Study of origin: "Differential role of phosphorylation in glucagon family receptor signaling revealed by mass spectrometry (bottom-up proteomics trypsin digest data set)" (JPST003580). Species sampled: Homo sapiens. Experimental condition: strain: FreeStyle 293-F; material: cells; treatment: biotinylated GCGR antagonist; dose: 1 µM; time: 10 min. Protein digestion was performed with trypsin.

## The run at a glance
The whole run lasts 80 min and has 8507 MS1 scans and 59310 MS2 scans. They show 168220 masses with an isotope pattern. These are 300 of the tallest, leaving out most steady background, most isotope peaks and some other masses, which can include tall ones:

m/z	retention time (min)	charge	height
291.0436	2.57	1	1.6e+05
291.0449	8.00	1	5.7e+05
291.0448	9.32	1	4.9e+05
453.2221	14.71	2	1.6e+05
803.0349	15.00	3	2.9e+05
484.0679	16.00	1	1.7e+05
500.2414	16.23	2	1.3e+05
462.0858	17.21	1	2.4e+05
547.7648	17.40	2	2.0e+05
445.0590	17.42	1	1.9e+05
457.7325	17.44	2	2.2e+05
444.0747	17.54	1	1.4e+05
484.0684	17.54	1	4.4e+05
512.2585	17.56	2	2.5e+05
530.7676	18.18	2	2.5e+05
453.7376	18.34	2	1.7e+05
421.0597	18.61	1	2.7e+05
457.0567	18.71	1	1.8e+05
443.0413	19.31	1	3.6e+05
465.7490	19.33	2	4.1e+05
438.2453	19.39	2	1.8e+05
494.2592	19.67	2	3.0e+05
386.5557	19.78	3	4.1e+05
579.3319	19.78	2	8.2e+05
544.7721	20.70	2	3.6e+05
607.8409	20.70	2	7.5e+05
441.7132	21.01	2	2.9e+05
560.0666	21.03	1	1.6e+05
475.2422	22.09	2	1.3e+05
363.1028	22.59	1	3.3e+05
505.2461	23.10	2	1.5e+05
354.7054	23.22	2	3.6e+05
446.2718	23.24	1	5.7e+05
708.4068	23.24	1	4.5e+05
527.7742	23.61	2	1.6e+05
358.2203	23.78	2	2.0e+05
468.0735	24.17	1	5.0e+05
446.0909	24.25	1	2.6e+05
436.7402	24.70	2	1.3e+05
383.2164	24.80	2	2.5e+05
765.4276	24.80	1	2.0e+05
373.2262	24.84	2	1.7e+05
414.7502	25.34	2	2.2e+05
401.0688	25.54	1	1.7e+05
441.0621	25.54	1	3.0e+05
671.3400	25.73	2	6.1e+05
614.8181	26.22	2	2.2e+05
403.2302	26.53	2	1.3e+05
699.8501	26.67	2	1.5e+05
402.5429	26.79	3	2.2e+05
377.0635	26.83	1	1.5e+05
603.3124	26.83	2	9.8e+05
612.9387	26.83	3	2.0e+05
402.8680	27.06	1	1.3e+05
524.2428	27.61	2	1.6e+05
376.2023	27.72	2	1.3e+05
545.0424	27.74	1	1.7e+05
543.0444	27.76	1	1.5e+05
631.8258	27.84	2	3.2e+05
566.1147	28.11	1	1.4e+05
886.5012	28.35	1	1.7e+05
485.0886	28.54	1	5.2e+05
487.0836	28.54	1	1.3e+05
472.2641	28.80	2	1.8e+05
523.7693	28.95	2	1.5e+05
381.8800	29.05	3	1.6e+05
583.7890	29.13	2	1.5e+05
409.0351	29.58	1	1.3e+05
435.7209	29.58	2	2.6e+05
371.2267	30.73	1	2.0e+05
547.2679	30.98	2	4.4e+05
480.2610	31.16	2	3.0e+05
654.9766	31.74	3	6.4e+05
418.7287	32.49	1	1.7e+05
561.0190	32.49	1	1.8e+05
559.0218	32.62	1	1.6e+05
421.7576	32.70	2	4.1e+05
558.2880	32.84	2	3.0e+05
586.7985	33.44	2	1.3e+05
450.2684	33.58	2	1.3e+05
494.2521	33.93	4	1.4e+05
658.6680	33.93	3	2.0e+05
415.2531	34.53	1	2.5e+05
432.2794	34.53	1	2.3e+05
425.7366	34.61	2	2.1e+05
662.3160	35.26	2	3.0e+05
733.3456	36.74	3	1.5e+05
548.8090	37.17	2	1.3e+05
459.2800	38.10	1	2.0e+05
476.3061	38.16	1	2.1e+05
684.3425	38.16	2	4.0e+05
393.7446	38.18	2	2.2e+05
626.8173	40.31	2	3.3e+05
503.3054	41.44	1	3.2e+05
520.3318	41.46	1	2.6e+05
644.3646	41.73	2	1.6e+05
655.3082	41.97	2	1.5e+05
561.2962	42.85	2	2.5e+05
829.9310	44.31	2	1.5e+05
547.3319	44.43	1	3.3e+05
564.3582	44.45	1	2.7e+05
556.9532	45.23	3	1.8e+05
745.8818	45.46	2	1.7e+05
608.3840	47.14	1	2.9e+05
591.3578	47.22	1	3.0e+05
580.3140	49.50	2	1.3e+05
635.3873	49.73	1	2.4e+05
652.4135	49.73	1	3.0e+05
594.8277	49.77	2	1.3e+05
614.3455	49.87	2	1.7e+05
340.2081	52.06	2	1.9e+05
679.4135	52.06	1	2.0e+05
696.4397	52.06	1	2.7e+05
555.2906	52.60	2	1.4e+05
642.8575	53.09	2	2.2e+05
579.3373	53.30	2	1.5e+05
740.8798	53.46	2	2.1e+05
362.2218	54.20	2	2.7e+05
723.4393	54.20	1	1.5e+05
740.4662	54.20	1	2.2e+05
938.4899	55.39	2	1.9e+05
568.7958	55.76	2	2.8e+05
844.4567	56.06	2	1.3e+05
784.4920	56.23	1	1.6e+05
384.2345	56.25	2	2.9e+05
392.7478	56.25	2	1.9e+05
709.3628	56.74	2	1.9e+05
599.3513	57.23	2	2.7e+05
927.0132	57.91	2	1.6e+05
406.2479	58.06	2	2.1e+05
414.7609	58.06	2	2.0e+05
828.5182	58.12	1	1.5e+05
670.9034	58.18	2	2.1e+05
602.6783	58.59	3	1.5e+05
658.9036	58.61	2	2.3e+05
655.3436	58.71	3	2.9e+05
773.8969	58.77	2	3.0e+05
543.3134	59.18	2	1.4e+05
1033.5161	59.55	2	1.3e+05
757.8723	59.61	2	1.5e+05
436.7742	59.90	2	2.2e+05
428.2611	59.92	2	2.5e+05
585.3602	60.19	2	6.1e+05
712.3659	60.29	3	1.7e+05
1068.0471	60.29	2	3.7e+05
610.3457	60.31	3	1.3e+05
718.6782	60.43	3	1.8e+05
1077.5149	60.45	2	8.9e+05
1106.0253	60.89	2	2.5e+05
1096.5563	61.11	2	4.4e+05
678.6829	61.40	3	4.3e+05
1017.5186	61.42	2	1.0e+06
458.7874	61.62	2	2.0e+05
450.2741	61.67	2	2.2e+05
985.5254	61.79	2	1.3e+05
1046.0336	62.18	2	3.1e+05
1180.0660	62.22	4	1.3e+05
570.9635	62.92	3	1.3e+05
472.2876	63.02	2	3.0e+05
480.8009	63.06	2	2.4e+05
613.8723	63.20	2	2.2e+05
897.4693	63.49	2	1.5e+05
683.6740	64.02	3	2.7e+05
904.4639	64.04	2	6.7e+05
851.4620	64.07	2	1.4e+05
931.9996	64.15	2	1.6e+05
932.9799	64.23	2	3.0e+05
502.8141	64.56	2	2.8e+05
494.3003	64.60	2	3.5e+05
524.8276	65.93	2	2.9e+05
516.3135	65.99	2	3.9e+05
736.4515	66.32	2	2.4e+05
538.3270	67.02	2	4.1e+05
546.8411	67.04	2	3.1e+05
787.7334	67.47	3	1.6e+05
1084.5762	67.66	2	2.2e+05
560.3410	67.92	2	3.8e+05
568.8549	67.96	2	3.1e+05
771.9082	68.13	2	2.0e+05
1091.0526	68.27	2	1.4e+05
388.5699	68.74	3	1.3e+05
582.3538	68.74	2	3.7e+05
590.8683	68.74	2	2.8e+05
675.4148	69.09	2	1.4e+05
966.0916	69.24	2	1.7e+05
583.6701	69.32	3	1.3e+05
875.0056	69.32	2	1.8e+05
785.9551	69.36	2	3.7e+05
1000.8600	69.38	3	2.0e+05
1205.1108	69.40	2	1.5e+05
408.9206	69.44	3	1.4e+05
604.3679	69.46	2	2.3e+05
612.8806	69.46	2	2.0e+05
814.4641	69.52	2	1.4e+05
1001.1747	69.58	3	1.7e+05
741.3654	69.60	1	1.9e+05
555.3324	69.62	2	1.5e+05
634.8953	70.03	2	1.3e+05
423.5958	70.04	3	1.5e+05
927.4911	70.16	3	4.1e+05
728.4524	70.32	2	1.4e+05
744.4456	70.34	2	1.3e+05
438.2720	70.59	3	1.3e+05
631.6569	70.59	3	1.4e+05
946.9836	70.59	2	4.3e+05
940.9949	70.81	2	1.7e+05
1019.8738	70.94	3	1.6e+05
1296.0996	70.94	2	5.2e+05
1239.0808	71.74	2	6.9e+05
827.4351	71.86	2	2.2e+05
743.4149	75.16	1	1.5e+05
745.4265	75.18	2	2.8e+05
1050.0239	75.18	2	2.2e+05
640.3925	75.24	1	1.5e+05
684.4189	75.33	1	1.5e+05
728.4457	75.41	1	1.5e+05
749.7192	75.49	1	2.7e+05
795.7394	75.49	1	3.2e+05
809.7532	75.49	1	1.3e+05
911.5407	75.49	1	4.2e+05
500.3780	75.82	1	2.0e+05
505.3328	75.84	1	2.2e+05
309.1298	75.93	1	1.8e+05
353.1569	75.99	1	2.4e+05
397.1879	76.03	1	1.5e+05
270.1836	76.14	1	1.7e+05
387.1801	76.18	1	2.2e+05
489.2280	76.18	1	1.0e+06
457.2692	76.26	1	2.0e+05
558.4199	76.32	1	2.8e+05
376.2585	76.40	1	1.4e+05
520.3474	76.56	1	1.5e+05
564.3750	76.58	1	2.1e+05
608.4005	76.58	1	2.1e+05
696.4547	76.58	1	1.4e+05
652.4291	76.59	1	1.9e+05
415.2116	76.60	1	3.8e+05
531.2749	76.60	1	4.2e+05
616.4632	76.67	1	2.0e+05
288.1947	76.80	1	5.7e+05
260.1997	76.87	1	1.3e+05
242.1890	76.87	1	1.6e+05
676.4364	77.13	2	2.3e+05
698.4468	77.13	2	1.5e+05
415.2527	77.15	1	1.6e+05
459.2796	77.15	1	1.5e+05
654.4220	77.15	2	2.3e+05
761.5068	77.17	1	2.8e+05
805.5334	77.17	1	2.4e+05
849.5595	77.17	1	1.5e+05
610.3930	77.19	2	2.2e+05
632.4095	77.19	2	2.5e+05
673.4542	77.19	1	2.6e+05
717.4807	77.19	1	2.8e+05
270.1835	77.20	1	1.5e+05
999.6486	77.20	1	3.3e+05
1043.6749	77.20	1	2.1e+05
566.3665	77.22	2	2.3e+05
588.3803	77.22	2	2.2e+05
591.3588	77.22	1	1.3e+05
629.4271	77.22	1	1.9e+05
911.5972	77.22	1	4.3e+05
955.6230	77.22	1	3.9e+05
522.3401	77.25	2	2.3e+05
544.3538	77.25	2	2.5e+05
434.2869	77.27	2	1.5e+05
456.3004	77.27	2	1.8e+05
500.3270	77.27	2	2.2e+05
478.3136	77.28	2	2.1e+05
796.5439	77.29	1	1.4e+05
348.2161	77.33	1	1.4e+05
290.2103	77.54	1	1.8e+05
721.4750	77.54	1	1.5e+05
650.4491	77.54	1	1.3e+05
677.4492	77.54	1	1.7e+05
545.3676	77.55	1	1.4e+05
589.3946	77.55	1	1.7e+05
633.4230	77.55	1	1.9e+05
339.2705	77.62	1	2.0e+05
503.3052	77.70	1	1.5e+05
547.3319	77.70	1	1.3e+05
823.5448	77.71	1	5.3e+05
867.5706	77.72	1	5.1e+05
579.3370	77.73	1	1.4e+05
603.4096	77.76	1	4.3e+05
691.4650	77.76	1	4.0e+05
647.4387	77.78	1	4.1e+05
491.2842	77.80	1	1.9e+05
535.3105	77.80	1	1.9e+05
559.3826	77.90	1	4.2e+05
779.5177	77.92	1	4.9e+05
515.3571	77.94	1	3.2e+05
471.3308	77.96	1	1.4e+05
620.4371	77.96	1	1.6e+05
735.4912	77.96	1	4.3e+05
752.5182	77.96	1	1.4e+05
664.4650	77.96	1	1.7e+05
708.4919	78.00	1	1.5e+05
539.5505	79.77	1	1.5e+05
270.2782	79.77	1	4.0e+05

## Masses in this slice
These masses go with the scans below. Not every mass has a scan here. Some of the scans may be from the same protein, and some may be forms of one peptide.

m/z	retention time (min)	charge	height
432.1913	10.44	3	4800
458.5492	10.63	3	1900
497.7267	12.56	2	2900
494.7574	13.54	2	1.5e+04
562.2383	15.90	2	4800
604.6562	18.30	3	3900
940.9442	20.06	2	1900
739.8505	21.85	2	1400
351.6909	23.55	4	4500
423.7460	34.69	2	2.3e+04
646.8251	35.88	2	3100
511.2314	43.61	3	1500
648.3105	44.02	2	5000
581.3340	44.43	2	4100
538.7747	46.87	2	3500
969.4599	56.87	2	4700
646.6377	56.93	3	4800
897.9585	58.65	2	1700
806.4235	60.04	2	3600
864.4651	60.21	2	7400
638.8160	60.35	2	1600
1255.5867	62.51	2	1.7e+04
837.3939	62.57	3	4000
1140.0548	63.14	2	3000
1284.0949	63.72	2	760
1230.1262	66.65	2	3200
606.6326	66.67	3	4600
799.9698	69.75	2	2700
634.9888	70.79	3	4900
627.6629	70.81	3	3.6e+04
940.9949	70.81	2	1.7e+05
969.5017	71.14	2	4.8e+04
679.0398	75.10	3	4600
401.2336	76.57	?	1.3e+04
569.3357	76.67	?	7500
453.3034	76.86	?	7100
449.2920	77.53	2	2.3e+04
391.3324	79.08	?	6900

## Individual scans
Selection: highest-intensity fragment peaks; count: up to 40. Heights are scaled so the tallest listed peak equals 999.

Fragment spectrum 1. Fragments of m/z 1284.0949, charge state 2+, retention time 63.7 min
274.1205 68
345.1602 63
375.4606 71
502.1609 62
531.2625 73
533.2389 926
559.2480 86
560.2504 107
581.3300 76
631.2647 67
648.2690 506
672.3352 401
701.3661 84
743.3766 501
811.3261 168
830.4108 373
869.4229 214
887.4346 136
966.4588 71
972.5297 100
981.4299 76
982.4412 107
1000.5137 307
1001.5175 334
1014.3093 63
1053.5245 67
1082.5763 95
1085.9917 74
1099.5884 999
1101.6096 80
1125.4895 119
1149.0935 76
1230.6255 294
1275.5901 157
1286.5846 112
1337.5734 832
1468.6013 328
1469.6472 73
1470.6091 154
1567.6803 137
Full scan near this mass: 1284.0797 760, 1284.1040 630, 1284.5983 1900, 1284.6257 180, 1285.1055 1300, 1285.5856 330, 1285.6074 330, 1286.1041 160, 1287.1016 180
Peaks accounted for: {"274.1205": "int(C[+57.0215]L)", "345.1602": "int(C[+57.0215]LA)", "502.1609": "int(DPC[+57.0215]E)", "531.2625": "a4", "533.2389": "y4", "559.2480": "b4", "648.2690": "y5", "672.3352": "b5", "743.3766": "b6", "811.3261": "y6", "830.4108": "b7", "869.4229": "b8-H2O", "887.4346": "b8", "981.4299": "y8", "1000.5137": "b9", "1001.5175": "b9 isotope", "1099.5884": "b10", "1125.4895": "y10", "1230.6255": "b11", "1275.5901": "precursor-NH3^2+", "1337.5734": "y12", "1468.6013": "y13", "1567.6803": "y14"}
Proposed sequence: [+57.0215]-VLEC[+57.0215]LASGIVMPDGSGIYDPC[+57.0215]EK [likely]
From: Interleukin enhancer-binding factor 3 (ILF3, Q12906), if the peptide is right

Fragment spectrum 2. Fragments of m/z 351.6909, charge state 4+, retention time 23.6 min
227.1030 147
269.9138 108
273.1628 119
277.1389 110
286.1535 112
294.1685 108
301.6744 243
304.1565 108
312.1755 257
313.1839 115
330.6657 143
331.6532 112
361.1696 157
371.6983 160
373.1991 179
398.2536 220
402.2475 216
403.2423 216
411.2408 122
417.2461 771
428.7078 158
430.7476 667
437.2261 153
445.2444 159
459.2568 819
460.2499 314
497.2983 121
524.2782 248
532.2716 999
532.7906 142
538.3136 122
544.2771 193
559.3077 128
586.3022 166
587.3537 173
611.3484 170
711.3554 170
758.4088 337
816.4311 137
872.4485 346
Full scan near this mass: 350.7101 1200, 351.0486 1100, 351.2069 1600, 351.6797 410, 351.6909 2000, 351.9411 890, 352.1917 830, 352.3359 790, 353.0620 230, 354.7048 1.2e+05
Peaks accounted for: no ion series assigned
Proposed sequence: not identified

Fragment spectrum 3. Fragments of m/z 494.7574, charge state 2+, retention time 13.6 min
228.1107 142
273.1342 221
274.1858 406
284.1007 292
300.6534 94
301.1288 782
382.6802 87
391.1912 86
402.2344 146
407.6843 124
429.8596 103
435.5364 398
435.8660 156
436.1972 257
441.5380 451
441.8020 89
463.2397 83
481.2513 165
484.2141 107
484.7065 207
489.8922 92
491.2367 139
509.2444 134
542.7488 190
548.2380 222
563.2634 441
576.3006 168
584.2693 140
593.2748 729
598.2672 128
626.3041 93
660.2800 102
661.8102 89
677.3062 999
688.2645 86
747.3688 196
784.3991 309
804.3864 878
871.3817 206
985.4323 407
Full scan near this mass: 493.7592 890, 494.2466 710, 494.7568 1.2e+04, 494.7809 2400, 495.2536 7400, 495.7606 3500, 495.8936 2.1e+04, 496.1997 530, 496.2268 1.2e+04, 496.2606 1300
Peaks accounted for: {"402.2344": "y4", "576.3006": "y6", "747.3688": "y8", "804.3864": "y9"}
Proposed sequence: ALGGNSSPSAK [probable]
From: Large ribosomal subunit protein P2 (RPLP2, P05387)

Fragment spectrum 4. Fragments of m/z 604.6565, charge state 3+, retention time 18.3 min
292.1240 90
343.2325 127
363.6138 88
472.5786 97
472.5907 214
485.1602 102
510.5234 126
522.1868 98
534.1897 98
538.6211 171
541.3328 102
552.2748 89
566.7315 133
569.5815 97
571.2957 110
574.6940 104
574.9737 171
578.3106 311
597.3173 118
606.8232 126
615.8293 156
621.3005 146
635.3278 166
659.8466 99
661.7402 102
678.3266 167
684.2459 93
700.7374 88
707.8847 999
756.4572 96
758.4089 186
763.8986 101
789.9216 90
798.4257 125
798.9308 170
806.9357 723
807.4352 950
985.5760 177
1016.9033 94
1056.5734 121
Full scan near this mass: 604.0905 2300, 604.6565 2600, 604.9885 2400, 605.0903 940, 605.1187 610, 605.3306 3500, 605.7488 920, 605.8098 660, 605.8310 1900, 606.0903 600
Peaks accounted for: {"343.2325": "y3", "541.3328": "y5", "606.8232": "y12-H2O^2+", "615.8293": "y12^2+", "707.8847": "y14^2+", "756.4572": "y7", "758.4089": "y15^2+", "798.4257": "y16-NH3^2+", "798.9308": "y16-NH3^2+ isotope", "806.9357": "y16^2+", "807.4352": "y16^2+ isotope", "985.5760": "y9"}
Proposed sequence: AQPTPSSSATQSKPTPVK [probable]
From: WD repeat-containing protein 5 (WDR5, P61964)

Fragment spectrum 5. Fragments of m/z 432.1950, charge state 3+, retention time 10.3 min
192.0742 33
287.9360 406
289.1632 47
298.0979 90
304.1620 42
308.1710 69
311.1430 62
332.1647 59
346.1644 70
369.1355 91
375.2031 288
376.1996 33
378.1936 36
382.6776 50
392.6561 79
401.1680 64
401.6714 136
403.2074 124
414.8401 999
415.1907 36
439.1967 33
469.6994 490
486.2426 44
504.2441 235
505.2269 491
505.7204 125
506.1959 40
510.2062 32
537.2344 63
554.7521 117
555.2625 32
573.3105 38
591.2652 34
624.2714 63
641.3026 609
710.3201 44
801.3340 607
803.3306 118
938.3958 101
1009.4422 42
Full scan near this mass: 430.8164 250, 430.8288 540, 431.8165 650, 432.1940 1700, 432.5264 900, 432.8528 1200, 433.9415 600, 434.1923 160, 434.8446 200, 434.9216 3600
Peaks accounted for: {"298.0979": "int(HC[+57.0215])", "304.1620": "y2", "308.1710": "int(VAH)", "369.1355": "int(AHC[+57.0215])", "375.2031": "y3", "392.6561": "y6-NH3^2+", "401.1680": "y6^2+", "469.6994": "y7^2+", "504.2441": "y4", "505.2269": "y8^2+", "506.1959": "int(AHC[+57.0215]H)", "554.7521": "y9^2+", "624.2714": "y5-NH3", "641.3026": "y5", "801.3340": "y6", "938.3958": "y7", "1009.4422": "y8"}
Proposed sequence: DAVAHC[+57.0215]HEAER [confident]
From: E3 SUMO-protein ligase RanBP2 (RANBP2, P49792) (or a close relative)

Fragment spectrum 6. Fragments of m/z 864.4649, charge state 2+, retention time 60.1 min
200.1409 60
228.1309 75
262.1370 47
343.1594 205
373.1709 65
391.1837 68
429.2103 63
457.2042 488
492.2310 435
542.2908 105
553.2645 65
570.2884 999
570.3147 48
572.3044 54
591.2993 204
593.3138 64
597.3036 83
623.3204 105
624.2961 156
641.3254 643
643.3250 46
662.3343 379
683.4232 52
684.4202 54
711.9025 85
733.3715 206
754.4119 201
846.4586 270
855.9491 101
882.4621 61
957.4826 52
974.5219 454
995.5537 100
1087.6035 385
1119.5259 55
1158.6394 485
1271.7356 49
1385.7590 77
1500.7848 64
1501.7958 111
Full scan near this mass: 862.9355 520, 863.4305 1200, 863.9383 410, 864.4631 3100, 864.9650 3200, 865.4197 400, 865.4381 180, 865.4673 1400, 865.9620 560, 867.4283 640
Peaks accounted for: {"200.1409": "a2", "228.1309": "b2", "262.1370": "y2", "343.1594": "b3", "373.1709": "y3-H2O", "391.1837": "y3", "429.2103": "a4", "457.2042": "b4", "492.2310": "y4", "542.2908": "a5", "553.2645": "b5-NH3", "570.2884": "b5", "591.2993": "y5", "623.3204": "b6-H2O", "624.2961": "b6-NH3", "641.3254": "b6", "662.3343": "y6", "733.3715": "y7", "754.4119": "b7", "846.4586": "y8", "855.9491": "precursor-NH3^2+", "882.4621": "b8", "957.4826": "y9-NH3", "974.5219": "y9", "995.5537": "b9", "1087.6035": "y10", "1158.6394": "y11", "1271.7356": "y12", "1385.7590": "y13", "1500.7848": "y14", "1501.7958": "y14 isotope"}
Proposed sequence: [+57.0215]-VADNLAIQLAAVTEDK [likely]
From: Interleukin enhancer-binding factor 3 (ILF3, Q12906), if the peptide is right

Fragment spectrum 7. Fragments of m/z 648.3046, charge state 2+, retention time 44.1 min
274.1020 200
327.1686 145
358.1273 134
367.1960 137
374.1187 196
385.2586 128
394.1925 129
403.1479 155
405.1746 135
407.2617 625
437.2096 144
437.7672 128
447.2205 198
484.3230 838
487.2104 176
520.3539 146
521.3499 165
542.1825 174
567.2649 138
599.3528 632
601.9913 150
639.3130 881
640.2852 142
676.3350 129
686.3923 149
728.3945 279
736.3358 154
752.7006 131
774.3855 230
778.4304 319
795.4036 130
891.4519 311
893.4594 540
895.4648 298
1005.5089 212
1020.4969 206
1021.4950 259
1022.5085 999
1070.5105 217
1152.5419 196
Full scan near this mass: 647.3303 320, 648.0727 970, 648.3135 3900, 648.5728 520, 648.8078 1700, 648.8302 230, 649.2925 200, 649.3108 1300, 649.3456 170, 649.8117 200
Peaks accounted for: {"274.1020": "b3", "374.1187": "int(EED)", "403.1479": "b4", "407.2617": "y3", "520.3539": "y4", "567.2649": "y9-H2O^2+", "778.4304": "y6", "893.4594": "y7", "1022.5085": "y8"}
Proposed sequence: SGEEDEEILFK [confident]
From: E3 SUMO-protein ligase RanBP2 (RANBP2, P49792)

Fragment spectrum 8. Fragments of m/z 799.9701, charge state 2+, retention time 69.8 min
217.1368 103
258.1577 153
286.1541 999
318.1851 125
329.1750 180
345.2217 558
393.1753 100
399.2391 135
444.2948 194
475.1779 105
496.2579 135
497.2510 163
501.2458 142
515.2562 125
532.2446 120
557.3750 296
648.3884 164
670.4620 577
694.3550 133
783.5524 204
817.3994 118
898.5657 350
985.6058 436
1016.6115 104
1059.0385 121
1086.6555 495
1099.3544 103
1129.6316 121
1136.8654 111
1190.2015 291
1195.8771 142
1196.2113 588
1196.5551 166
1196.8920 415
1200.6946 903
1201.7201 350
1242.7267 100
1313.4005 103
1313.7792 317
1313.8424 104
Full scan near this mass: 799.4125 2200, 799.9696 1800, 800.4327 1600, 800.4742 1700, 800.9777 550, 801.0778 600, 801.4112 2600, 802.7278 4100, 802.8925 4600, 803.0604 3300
Peaks accounted for: {"258.1577": "a2", "286.1541": "b2", "345.2217": "y3", "399.2391": "b3", "444.2948": "y4", "496.2579": "b4-NH3", "557.3750": "y5", "648.3884": "y12-H2O^2+", "670.4620": "y6", "783.5524": "y7", "898.5657": "y8", "985.6058": "y9", "1086.6555": "y10", "1200.6946": "y11", "1313.7792": "y12"}
Proposed sequence: VWINTSDIILVGLR [confident]
From: Eukaryotic translation initiation factor 1A, Y-chromosomal (EIF1AY, O14602) (or a close relative)

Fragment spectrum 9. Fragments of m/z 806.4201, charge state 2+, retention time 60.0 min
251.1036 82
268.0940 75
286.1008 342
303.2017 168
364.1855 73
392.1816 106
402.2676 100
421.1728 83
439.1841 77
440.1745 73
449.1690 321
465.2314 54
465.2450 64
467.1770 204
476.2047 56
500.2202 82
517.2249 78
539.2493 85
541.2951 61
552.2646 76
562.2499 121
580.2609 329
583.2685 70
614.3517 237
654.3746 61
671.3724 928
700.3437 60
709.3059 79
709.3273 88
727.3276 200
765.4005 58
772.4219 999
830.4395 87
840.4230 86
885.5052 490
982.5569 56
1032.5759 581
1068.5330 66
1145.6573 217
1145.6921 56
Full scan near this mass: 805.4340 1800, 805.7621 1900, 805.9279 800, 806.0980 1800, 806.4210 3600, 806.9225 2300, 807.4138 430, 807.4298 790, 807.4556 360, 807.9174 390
Peaks accounted for: no ion series assigned
Proposed sequence: not identified

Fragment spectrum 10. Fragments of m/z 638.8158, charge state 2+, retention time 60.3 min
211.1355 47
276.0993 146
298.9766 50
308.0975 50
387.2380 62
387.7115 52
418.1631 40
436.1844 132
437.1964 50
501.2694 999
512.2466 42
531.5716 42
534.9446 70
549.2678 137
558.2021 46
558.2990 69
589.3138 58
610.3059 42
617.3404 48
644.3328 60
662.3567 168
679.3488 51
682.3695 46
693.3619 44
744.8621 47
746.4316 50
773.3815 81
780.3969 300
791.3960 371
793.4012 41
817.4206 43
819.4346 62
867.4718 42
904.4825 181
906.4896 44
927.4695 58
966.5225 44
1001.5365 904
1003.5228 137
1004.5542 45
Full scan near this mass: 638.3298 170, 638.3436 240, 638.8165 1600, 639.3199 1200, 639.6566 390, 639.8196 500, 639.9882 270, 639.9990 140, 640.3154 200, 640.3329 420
Peaks accounted for: {"276.0993": "b2", "436.1844": "y3", "501.2694": "y8^2+", "549.2678": "y4", "610.3059": "y9^2+", "662.3567": "y5", "773.3815": "y6-H2O", "791.3960": "y6", "904.4825": "y7", "1001.5365": "y8"}
Proposed sequence: GW[+31.9898]PLELLC[+57.0215]EK [likely]; or GW[+31.9898]PLELIC[+57.0215]EK [unlikely]
Leucine and isoleucine cannot be told apart here.
From: Interleukin enhancer-binding factor 3 (ILF3, Q12906) (or a close relative)

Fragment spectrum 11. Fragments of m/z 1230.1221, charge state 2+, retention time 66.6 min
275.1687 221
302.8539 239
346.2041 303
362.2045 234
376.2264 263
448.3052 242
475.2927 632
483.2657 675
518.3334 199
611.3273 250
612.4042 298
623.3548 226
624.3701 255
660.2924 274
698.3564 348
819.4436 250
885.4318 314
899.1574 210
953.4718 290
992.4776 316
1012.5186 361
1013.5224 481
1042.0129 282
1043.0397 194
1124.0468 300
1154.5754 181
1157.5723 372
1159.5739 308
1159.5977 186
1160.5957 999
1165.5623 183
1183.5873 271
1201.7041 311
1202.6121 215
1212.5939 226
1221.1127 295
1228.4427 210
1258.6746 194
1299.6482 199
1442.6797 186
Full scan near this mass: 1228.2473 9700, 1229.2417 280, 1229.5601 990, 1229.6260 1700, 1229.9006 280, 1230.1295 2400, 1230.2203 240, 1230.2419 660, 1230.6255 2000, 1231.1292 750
Peaks accounted for: {"275.1687": "y2", "346.2041": "y3", "362.2045": "int(VYV)", "376.2264": "b3", "475.2927": "b4", "483.2657": "y4", "611.3273": "y6", "698.3564": "y7", "819.4436": "b7-H2O", "992.4776": "y19^2+", "1012.5186": "y11", "1013.5224": "y11 isotope", "1042.0129": "y20^2+", "1159.5739": "y12", "1183.5873": "b10-NH3", "1221.1127": "precursor-NH3^2+", "1258.6746": "y13", "1299.6482": "b11"}
Proposed sequence: LVYVFSQDFTVFGGSLSGAHAQK with an M+1 precursor [likely]; or LVYVFSQ[+0.9840]DFTVFGGSLSGAHAQK [unlikely]
The extra dalton could be deamidation or an isotope peak.
From: Propionyl-CoA carboxylase beta chain, mitochondrial (PCCB, P05166)

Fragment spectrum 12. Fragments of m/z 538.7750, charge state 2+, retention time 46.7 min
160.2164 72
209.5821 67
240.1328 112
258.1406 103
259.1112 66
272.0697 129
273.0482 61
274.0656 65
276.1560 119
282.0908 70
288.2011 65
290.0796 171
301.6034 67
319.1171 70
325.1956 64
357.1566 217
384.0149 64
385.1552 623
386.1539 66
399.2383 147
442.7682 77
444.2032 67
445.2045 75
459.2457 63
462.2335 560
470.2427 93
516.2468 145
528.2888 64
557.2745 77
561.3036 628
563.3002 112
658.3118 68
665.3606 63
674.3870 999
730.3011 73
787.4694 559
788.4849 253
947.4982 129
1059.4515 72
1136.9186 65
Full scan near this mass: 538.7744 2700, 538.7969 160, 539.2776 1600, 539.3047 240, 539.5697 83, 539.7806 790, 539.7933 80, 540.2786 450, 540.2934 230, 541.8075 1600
Peaks accounted for: {"258.1406": "y2-H2O", "272.0697": "b2-H2O", "276.1560": "y2", "290.0796": "b2", "385.1552": "b3-H2O", "399.2383": "int(IVW)", "445.2045": "y3-NH3", "462.2335": "y3", "516.2468": "b4", "561.3036": "y4", "674.3870": "y5", "787.4694": "y6", "947.4982": "y7"}
Proposed sequence: EC[+57.0215]IIVWEK [confident]
From: E3 SUMO-protein ligase RanBP2 (RANBP2, P49792)

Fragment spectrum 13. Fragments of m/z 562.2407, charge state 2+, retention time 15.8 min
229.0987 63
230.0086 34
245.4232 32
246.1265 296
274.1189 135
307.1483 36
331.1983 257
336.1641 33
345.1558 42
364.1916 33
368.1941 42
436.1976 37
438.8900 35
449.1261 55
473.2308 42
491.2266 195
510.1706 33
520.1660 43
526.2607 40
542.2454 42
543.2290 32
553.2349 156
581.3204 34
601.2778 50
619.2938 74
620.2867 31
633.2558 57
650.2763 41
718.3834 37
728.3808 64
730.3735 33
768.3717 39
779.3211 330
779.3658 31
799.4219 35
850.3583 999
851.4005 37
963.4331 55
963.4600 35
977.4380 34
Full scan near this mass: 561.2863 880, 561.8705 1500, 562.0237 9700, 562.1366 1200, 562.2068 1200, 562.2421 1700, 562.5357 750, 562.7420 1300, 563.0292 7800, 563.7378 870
Peaks accounted for: {"246.1265": "a2", "274.1189": "b2", "331.1983": "y3", "345.1558": "b3", "449.1261": "int(C[+57.0215]QC[+57.0215])", "491.2266": "y4", "520.1660": "int(AC[+57.0215]QC[+57.0215])", "553.2349": "precursor-H2O^2+", "601.2778": "y5-H2O", "619.2938": "y5", "633.2558": "b5", "779.3211": "y6", "850.3583": "y7", "963.4331": "y8"}
Proposed sequence: C[+57.0215]IAC[+57.0215]QC[+57.0215]PSK [confident]
From: E3 SUMO-protein ligase RanBP2 (RANBP2, P49792)

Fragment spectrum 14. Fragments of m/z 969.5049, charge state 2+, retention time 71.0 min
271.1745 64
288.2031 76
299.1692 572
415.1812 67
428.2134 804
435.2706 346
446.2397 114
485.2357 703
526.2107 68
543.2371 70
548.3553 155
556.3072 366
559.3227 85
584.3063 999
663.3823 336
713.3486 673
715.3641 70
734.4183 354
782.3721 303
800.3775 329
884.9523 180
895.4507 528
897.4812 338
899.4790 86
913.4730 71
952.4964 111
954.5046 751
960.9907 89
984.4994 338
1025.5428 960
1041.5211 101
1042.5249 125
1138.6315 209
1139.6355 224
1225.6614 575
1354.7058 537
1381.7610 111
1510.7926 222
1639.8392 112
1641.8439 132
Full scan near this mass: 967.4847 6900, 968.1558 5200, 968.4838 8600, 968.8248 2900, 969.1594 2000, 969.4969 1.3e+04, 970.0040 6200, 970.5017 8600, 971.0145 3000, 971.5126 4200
Peaks accounted for: {"271.1745": "a2", "288.2031": "y2", "299.1692": "b2", "415.1812": "int(EGVE)", "428.2134": "b3", "435.2706": "y3", "485.2357": "b4", "548.3553": "y4", "556.3072": "a5", "584.3063": "b5", "663.3823": "y5", "713.3486": "b6", "734.4183": "y6", "782.3721": "b7-H2O", "800.3775": "b7", "895.4507": "b8-H2O", "897.4812": "y7", "913.4730": "b8", "954.5046": "y8", "960.9907": "precursor-NH3^2+", "984.4994": "b9", "1025.5428": "y9", "1041.5211": "b10", "1042.5249": "b10 isotope", "1138.6315": "y10", "1139.6355": "y10 isotope", "1225.6614": "y11", "1354.7058": "y12", "1510.7926": "y14", "1639.8392": "y15"}
Proposed sequence: [+57.0215]-IQEGVESLAGYADIFLR [likely]
From: Propionyl-CoA carboxylase beta chain, mitochondrial (PCCB, P05166), if the peptide is right

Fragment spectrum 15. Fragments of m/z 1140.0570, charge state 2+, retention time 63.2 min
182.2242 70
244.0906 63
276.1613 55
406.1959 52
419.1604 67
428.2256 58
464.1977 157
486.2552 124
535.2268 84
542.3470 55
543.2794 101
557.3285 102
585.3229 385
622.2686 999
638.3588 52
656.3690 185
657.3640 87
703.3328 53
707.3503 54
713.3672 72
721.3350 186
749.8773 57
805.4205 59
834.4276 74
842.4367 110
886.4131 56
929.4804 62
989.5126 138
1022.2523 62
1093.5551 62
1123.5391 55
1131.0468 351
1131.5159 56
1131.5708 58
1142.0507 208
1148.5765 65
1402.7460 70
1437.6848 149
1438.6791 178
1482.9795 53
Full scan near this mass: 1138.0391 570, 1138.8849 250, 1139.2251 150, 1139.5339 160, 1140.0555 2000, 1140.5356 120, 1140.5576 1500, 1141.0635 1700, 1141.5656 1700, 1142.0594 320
Peaks accounted for: {"464.1977": "y4", "486.2552": "b5", "535.2268": "y5", "557.3285": "a6", "585.3229": "b6", "622.2686": "y6", "638.3588": "b7-H2O", "656.3690": "b7", "703.3328": "y7-H2O", "721.3350": "y7", "834.4276": "y8", "842.4367": "b8", "929.4804": "b9", "1131.0468": "precursor-H2O^2+", "1131.5159": "b11", "1131.5708": "y11-NH3", "1148.5765": "y11", "1437.6848": "y14", "1438.6791": "y14 isotope"}
Proposed sequence: LGISDVAWSSDSNLLVSASDDK [confident]
From: WD repeat-containing protein 5 (WDR5, P61964)

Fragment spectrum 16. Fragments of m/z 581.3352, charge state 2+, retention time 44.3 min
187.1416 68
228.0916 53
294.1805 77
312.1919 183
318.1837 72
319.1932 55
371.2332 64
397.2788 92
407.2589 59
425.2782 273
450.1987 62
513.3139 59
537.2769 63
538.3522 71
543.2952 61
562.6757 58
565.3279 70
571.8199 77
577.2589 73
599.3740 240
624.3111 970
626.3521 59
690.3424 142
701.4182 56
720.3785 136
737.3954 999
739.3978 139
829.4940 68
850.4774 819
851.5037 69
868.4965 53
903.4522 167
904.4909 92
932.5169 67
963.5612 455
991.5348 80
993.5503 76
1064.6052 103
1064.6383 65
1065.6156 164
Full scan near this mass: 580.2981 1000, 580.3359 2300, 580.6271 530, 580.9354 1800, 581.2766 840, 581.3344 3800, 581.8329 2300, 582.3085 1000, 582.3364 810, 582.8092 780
Peaks accounted for: {"294.1805": "b3-H2O", "312.1919": "b3", "397.2788": "a4", "407.2589": "b4-H2O", "425.2782": "b4", "450.1987": "int(SAYQ)", "537.2769": "y4", "538.3522": "b5", "624.3111": "y5", "720.3785": "y6-NH3", "737.3954": "y6", "850.4774": "y7", "963.5612": "y8", "1064.6052": "y9"}
Proposed sequence: PTIILSAYQR [confident]
From: Nuclear pore complex protein Nup88 (NUP88, Q99567)

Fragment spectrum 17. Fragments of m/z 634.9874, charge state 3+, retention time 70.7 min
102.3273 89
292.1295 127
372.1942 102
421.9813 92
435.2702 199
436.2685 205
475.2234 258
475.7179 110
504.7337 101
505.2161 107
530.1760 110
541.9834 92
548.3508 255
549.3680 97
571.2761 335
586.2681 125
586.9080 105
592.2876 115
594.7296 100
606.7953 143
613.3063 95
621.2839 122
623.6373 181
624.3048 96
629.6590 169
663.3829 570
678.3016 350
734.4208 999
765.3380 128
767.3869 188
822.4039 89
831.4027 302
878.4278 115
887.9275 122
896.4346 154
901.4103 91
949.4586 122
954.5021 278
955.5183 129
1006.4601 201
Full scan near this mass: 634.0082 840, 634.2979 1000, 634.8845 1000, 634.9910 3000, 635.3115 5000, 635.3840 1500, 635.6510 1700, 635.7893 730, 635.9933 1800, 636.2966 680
Peaks accounted for: {"292.1295": "int(AGY)", "435.2702": "y3", "548.3508": "y4", "663.3829": "y5", "678.3016": "b6", "734.4208": "y6", "765.3380": "b7", "822.4039": "y15-H2O^2+", "831.4027": "y15^2+", "878.4278": "b8", "949.4586": "b9", "954.5021": "y8"}
Proposed sequence: IQEGVESLAGYADIFLR plus a sodium ion in place of a proton (+21.982 Da), site not determined [probable]
From: Propionyl-CoA carboxylase beta chain, mitochondrial (PCCB, P05166)

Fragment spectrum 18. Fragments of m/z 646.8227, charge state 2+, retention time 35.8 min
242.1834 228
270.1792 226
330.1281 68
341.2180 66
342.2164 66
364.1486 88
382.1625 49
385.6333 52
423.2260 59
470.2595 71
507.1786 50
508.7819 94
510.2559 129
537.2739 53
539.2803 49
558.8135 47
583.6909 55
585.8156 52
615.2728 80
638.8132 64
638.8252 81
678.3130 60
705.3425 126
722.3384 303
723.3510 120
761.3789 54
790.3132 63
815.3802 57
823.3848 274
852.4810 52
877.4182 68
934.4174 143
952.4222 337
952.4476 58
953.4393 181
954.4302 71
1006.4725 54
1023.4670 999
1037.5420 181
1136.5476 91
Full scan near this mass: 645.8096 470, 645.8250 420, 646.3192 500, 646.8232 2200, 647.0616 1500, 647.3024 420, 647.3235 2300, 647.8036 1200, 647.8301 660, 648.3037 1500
Peaks accounted for: {"242.1834": "a2", "270.1792": "b2", "341.2180": "b3", "364.1486": "int(SFE)", "423.2260": "y3", "470.2595": "b4", "510.2559": "y4", "722.3384": "y6", "823.3848": "y7", "934.4174": "y8-H2O", "952.4222": "y8", "1023.4670": "y9", "1136.5476": "y10"}
Proposed sequence: [+57.0215]-VLAETPDSFEK [probable]
From: Nuclear pore complex protein Nup88 (NUP88, Q99567)

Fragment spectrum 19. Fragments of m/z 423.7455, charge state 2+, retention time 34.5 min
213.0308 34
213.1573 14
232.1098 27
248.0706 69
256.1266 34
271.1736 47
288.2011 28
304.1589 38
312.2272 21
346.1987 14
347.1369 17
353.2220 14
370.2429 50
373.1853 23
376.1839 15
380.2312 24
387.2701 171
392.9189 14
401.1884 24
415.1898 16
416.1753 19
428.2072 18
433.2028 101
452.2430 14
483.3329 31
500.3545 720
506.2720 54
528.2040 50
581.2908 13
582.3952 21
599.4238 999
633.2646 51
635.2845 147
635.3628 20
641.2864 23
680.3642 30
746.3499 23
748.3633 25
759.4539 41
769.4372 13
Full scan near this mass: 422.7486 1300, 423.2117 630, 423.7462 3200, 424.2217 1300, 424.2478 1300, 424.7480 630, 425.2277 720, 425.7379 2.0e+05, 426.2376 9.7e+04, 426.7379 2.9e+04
Peaks accounted for: {"213.1573": "int(VI)", "248.0706": "b2", "271.1736": "y2-NH3", "288.2011": "y2", "312.2272": "int(VIV)", "347.1369": "b3", "370.2429": "y3-NH3", "380.2312": "y6^2+", "387.2701": "y3", "483.3329": "y4-NH3", "500.3545": "y4", "582.3952": "y5-NH3", "599.4238": "y5", "759.4539": "y6"}
Proposed sequence: SC[+57.0215]VIVIR [likely]; or SC[+57.0215]VIVLR [unlikely]
Leucine and isoleucine cannot be told apart here.
From: Interleukin enhancer-binding factor 3 (ILF3, Q12906) (or a close relative)

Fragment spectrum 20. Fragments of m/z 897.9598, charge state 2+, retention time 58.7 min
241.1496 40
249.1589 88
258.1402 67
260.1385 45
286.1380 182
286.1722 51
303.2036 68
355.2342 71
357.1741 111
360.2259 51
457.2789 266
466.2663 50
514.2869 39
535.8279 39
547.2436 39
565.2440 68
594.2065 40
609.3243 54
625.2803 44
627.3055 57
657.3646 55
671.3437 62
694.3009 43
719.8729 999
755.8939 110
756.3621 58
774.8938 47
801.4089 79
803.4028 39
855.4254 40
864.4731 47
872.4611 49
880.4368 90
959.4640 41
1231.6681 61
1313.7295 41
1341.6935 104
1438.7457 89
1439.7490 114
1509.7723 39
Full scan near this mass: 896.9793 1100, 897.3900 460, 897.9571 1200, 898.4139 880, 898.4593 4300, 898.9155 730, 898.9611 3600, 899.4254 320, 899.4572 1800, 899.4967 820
Peaks accounted for: {"258.1402": "a2", "286.1380": "b2", "355.2342": "int(LQL)", "357.1741": "b3", "671.3437": "y11^2+", "719.8729": "y12^2+", "803.4028": "y14-NH3^2+", "872.4611": "y7-NH3", "1341.6935": "y11", "1438.7457": "y12", "1439.7490": "y12 isotope", "1509.7723": "y13"}
Proposed sequence: [+57.0215]-DIAPPPEEC[+57.0215]LQLLSR [unlikely]
From: Nuclear pore complex protein Nup88 (NUP88, Q99567), if the peptide is right

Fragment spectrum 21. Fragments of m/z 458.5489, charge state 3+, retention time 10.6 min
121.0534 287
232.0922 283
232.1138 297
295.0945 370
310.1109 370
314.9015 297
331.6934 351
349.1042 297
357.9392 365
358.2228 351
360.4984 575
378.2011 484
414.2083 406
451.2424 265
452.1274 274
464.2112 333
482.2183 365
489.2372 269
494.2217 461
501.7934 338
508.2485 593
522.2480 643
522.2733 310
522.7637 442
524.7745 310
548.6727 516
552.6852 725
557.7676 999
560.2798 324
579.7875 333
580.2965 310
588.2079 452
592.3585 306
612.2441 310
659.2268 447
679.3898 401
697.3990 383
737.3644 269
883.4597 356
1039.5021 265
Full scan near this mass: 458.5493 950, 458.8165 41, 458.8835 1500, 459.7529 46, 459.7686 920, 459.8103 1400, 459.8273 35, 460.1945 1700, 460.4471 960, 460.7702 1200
Peaks accounted for: {"232.1138": "a2", "522.2480": "y9^2+", "557.7676": "y10^2+", "592.3585": "y5-H2O", "659.2268": "b6-H2O", "679.3898": "y6-H2O", "697.3990": "y6", "883.4597": "y8"}
Proposed sequence: C[+57.0215]VAC[+57.0215]DASKPTHK [likely]
From: E3 SUMO-protein ligase RanBP2 (RANBP2, P49792), if the peptide is right

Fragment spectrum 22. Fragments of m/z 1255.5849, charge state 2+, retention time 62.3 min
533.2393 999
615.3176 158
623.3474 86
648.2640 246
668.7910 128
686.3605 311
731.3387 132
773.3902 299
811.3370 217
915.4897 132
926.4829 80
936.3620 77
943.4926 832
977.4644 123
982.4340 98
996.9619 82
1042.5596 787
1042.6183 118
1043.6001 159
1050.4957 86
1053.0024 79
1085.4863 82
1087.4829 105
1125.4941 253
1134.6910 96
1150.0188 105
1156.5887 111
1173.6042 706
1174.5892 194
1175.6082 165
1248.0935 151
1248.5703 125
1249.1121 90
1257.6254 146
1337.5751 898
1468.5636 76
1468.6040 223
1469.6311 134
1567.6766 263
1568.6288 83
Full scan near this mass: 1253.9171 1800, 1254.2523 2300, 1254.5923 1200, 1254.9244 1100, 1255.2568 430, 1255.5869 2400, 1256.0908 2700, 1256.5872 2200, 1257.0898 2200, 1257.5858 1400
Peaks accounted for: {"533.2393": "y4", "615.3176": "b5", "648.2640": "y5", "686.3605": "b6", "773.3902": "b7", "811.3370": "y6", "943.4926": "b9", "1042.5596": "b10", "1125.4941": "y10", "1173.6042": "b11", "1337.5751": "y12", "1468.6040": "y13", "1567.6766": "y14"}
Proposed sequence: VLEC[+57.0215]LASGIVMPDGSGIYDPC[+57.0215]EK [probable]
From: Interleukin enhancer-binding factor 3 (ILF3, Q12906)

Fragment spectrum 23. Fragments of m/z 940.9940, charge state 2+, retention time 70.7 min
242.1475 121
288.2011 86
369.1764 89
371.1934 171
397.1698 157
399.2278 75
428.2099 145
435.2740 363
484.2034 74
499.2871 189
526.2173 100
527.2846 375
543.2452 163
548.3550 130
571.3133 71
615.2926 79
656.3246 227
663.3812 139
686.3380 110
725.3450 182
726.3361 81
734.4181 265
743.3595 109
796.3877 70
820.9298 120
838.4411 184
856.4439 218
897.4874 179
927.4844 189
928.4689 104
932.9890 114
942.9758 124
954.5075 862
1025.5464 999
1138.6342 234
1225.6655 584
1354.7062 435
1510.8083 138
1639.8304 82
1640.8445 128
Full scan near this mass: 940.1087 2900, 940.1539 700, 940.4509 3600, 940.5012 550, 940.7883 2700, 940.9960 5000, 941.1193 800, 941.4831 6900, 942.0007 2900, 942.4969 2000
Relative to scan 17, this peptide measures about 21.97 Da lighter. The peaks in common include scan 17's y3, y4, y5, y6 and y8. Shifted by that mass: scan 17's b6 to 656.3246, b7 to 743.3595, b8 to 856.4439, b9 to 927.4844.
Peaks accounted for: {"242.1475": "b2", "288.2011": "y2", "371.1934": "b3", "428.2099": "b4", "435.2740": "y3", "499.2871": "a5", "527.2846": "b5", "548.3550": "y4", "656.3246": "b6", "663.3812": "y5", "725.3450": "b7-H2O", "726.3361": "b7-NH3", "734.4181": "y6", "743.3595": "b7", "838.4411": "b8-H2O", "856.4439": "b8", "897.4874": "y7", "927.4844": "b9", "954.5075": "y8", "1025.5464": "y9", "1138.6342": "y10", "1225.6655": "y11", "1354.7062": "y12", "1510.8083": "y14", "1639.8304": "y15", "1640.8445": "y15 isotope"}
Proposed sequence: IQEGVESLAGYADIFLR [confident]
From: Propionyl-CoA carboxylase beta chain, mitochondrial (PCCB, P05166)

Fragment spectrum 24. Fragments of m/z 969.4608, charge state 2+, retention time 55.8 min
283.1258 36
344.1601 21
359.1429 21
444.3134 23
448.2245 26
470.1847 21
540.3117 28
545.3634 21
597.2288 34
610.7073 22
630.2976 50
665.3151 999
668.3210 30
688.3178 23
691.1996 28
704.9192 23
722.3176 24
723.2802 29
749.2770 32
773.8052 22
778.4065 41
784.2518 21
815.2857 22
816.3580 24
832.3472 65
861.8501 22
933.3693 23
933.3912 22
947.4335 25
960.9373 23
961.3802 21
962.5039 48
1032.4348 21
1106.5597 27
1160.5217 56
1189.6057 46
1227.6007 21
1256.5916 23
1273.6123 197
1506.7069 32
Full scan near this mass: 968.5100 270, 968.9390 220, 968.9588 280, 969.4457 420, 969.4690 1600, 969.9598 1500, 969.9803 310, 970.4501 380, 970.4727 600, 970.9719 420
Peaks accounted for: {"283.1258": "y2", "665.3151": "y6", "778.4065": "y7", "832.3472": "b7", "933.3912": "b8", "960.9373": "precursor-NH3^2+", "1106.5597": "y10", "1160.5217": "b10", "1256.5916": "b11-NH3", "1273.6123": "b11"}
Proposed sequence: NENPVDYTVQIPPSTTY [probable]
From: Interleukin enhancer-binding factor 3 (ILF3, Q12906)

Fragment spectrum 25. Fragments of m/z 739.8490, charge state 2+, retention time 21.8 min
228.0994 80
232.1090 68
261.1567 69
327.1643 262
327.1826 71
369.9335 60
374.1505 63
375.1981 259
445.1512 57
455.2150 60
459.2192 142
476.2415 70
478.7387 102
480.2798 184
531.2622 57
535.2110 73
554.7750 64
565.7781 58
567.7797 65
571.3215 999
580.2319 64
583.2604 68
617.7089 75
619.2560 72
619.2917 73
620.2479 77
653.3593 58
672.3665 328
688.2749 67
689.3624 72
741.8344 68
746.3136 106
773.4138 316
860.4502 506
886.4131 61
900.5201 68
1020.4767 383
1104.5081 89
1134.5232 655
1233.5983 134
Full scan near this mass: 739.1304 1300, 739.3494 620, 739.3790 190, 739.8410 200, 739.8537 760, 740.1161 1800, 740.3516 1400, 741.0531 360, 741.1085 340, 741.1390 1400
Peaks accounted for: {"228.0994": "b2-H2O", "327.1643": "b3-H2O", "374.1505": "int(VNC[+57.0215])", "375.1981": "y3", "459.2192": "b4", "571.3215": "y5", "619.2560": "b5", "672.3665": "y6", "688.2749": "b6-H2O", "773.4138": "y7", "860.4502": "y8", "1020.4767": "y9", "1104.5081": "b10", "1134.5232": "y10", "1233.5983": "y11"}
Proposed sequence: [+57.0215]-STVNC[+57.0215]STTPVAER [likely]
From: Nuclear pore complex protein Nup88 (NUP88, Q99567), if the peptide is right

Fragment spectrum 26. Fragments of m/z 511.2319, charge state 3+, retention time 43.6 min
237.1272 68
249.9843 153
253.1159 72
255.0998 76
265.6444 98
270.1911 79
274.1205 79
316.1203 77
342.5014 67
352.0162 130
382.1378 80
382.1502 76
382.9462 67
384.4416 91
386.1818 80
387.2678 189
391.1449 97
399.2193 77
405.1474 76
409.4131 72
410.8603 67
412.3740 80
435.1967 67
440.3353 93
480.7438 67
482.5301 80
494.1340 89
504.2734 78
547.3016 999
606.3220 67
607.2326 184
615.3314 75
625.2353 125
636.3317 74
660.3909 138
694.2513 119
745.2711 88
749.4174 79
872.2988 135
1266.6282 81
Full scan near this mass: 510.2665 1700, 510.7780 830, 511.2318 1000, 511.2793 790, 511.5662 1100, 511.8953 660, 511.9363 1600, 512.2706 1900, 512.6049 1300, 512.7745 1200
Peaks accounted for: {"265.6444": "y4-NH3^2+", "274.1205": "int(IC[+57.0215])", "387.2678": "y3", "547.3016": "y4", "625.2353": "b5", "660.3909": "y5", "872.2988": "b7"}
Proposed sequence: EGHWDC[+57.0215]SIC[+57.0215]LVR [probable]
From: E3 SUMO-protein ligase RanBP2 (RANBP2, P49792)

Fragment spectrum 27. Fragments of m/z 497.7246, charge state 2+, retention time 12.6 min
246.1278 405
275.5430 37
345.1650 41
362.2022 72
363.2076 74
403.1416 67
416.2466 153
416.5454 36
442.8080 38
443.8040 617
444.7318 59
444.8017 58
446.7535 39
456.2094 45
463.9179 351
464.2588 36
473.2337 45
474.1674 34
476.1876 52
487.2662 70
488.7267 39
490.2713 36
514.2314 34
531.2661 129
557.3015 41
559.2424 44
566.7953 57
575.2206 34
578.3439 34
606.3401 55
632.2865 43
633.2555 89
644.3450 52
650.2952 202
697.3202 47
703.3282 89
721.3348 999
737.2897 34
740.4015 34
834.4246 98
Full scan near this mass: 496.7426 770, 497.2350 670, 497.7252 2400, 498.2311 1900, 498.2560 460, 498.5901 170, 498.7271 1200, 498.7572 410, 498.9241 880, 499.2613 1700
Peaks accounted for: {"246.1278": "a2", "345.1650": "b3", "362.2022": "y3", "403.1416": "int(C[+57.0215]QN)", "473.2337": "y4-NH3", "488.7267": "precursor-H2O^2+", "490.2713": "y4", "632.2865": "y5-H2O", "633.2555": "b5", "650.2952": "y5", "703.3282": "y6-H2O", "721.3348": "y6", "834.4246": "y7"}
Proposed sequence: C[+57.0215]IAC[+57.0215]QNTK [confident]
From: E3 SUMO-protein ligase RanBP2 (RANBP2, P49792)

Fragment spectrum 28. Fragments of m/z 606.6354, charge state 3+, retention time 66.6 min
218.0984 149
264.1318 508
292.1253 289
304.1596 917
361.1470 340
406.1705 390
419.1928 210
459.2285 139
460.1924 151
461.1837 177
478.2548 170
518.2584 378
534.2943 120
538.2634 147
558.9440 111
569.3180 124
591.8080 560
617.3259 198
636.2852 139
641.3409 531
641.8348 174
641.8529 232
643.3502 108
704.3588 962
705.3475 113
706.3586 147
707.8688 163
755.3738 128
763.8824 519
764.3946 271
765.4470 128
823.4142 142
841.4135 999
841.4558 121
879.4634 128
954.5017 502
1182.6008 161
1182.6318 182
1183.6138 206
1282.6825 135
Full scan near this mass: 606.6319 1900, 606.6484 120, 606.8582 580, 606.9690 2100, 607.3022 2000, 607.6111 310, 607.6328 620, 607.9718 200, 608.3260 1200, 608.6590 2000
Peaks accounted for: {"264.1318": "a2", "292.1253": "b2", "304.1596": "y2", "406.1705": "b3", "419.1928": "y3", "459.2285": "int(MVDI)", "518.2584": "y4", "534.2943": "y9^2+", "591.8080": "y10^2+", "617.3259": "y5", "636.2852": "b5", "641.3409": "y11^2+", "704.3588": "y6", "755.3738": "y13-NH3^2+", "763.8824": "y13^2+", "823.4142": "y7-H2O", "841.4135": "y7", "954.5017": "y8", "1182.6008": "y10", "1183.6138": "y10 isotope"}
Proposed sequence: [+57.0215]-AYNMVDIIHSVVDER [likely]
From: Propionyl-CoA carboxylase beta chain, mitochondrial (PCCB, P05166), if the peptide is right

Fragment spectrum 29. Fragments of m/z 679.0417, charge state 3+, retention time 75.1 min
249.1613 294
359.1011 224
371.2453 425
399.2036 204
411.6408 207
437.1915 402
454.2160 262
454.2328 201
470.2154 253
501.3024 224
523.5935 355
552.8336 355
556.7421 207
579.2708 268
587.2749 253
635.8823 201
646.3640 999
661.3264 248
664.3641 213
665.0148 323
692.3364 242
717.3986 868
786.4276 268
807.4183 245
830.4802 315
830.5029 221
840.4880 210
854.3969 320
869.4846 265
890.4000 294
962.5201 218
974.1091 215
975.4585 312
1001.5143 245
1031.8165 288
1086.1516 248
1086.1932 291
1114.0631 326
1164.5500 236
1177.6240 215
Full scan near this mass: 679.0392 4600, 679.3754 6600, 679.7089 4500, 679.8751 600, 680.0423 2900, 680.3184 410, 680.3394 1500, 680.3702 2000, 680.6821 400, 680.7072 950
Peaks accounted for: {"371.2453": "y3", "646.3640": "y5", "717.3986": "y6", "830.4802": "y7"}
Proposed sequence: ALSELAALC[+57.0215]YLIAFQVPR [possible]
From: E3 SUMO-protein ligase RanBP2 (RANBP2, P49792) (or a close relative), if the peptide is right

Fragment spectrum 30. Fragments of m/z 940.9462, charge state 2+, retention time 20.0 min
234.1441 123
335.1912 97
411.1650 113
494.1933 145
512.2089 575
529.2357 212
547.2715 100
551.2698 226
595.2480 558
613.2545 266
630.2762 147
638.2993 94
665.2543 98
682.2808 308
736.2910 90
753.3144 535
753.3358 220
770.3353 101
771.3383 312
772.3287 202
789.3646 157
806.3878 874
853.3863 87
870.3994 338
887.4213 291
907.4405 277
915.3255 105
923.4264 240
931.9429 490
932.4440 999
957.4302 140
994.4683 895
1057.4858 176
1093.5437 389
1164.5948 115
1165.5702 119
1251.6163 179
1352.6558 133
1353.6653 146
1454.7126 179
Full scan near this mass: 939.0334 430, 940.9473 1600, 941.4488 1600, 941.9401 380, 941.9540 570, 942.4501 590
Peaks accounted for: {"234.1441": "y2", "335.1912": "y3", "411.1650": "b3-NH3", "512.2089": "b4-NH3", "529.2357": "b4", "547.2715": "y11^2+", "551.2698": "y5", "613.2545": "b5-NH3", "630.2762": "b5", "638.2993": "y6", "770.3353": "b7-H2O", "771.3383": "b7-NH3", "789.3646": "y8-NH3", "806.3878": "y8", "870.3994": "b8-NH3", "887.4213": "b8", "907.4405": "y9", "931.9429": "precursor-H2O^2+", "932.4440": "precursor-NH3^2+", "957.4302": "b9-NH3", "994.4683": "y10", "1057.4858": "b10-H2O", "1093.5437": "y11", "1251.6163": "y13", "1352.6558": "y14", "1353.6653": "y14 isotope"}
Proposed sequence: [+57.0215]-QNQTTSAVSTPASSETSK [possible]
From: E3 SUMO-protein ligase RanBP2 (RANBP2, P49792), if the peptide is right

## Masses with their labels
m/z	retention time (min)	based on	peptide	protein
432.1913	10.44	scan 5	DAVAHC[+57.0215]HEAER	RANBP2 (or a close relative)
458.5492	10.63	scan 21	C[+57.0215]VAC[+57.0215]DASKPTHK (uncertain)	RANBP2, if the peptide is right
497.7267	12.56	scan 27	C[+57.0215]IAC[+57.0215]QNTK	RANBP2
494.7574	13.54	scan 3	ALGGNSSPSAK	RPLP2
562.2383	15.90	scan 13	C[+57.0215]IAC[+57.0215]QC[+57.0215]PSK	RANBP2
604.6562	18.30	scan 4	AQPTPSSSATQSKPTPVK	WDR5
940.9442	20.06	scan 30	[+57.0215]-QNQTTSAVSTPASSETSK (uncertain)	RANBP2, if the peptide is right
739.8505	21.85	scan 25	[+57.0215]-STVNC[+57.0215]STTPVAER (uncertain)	NUP88, if the peptide is right
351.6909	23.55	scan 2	not assigned	-
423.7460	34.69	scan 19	SC[+57.0215]VIVIR (I or L uncertain)	ILF3 (or a close relative)
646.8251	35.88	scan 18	[+57.0215]-VLAETPDSFEK	NUP88
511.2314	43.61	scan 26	EGHWDC[+57.0215]SIC[+57.0215]LVR	RANBP2
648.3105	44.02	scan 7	SGEEDEEILFK	RANBP2
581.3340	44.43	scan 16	PTIILSAYQR	NUP88
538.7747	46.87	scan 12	EC[+57.0215]IIVWEK	RANBP2
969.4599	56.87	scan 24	NENPVDYTVQIPPSTTY	ILF3
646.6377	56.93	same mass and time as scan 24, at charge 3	NENPVDYTVQIPPSTTY	ILF3
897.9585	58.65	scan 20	[+57.0215]-DIAPPPEEC[+57.0215]LQLLSR (only a guess)	NUP88, if the peptide is right
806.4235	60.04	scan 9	not assigned	-
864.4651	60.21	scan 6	[+57.0215]-VADNLAIQLAAVTEDK (uncertain)	ILF3, if the peptide is right
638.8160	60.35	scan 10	GW[+31.9898]PLELLC[+57.0215]EK (I or L uncertain)	ILF3 (or a close relative)
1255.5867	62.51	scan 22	VLEC[+57.0215]LASGIVMPDGSGIYDPC[+57.0215]EK	ILF3
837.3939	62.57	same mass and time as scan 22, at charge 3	VLEC[+57.0215]LASGIVMPDGSGIYDPC[+57.0215]EK	ILF3
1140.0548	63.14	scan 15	LGISDVAWSSDSNLLVSASDDK	WDR5
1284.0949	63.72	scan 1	[+57.0215]-VLEC[+57.0215]LASGIVMPDGSGIYDPC[+57.0215]EK (uncertain)	ILF3, if the peptide is right
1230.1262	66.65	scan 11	LVYVFSQDFTVFGGSLSGAHAQK with an M+1 precursor (uncertain)	PCCB
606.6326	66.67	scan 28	[+57.0215]-AYNMVDIIHSVVDER (uncertain)	PCCB, if the peptide is right
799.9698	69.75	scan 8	VWINTSDIILVGLR	EIF1AY (or a close relative)
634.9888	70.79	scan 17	IQEGVESLAGYADIFLR with a sodium ion in place of a proton (+21.982 Da); the site is not settled	PCCB
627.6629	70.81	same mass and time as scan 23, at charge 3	IQEGVESLAGYADIFLR	PCCB
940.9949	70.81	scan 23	IQEGVESLAGYADIFLR	PCCB
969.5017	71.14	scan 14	[+57.0215]-IQEGVESLAGYADIFLR (uncertain)	PCCB, if the peptide is right
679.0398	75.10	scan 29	ALSELAALC[+57.0215]YLIAFQVPR (uncertain)	RANBP2 (or a close relative), if the peptide is right
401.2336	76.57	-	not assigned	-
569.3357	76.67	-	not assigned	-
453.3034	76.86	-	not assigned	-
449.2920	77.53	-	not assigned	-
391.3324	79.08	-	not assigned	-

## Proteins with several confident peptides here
- Scans 4 and 15: 2 peptides of WD repeat-containing protein 5 (WDR5, P61964). These scans cover residues 15-32 and 88-109 of its 334 residues.
- Scans 5, 7, 12, 13, 26 and 27: 6 peptides of E3 SUMO-protein ligase RanBP2 (RANBP2, P49792). These scans cover residues 183-193, 1416-1427, 1435-1442, 1744-1752, 2709-2716 and 2925-2935 of its 3224 residues. 1 of the peptides could also come from a close relative. Scans 21, 29 and 30 may belong here too.
- Scans 10, 19, 22 and 24: 4 peptides of Interleukin enhancer-binding factor 3 (ILF3, Q12906). These scans cover residues 225-231, 248-257, 275-297 and 349-365 of its 894 residues. 2 of the peptides could also come from a close relative. Scans 1 and 6 may belong here too.
- Scans 11, 17 and 23: 2 peptides of Propionyl-CoA carboxylase beta chain, mitochondrial (PCCB, P05166). These scans cover residues 118-140 and 166-182 of its 539 residues. Scans 14 and 28 may belong here too.
- Scans 16 and 18: 2 peptides of Nuclear pore complex protein Nup88 (NUP88, Q99567). These scans cover residues 521-531 and 702-711 of its 741 residues. Scans 20 and 25 may belong here too.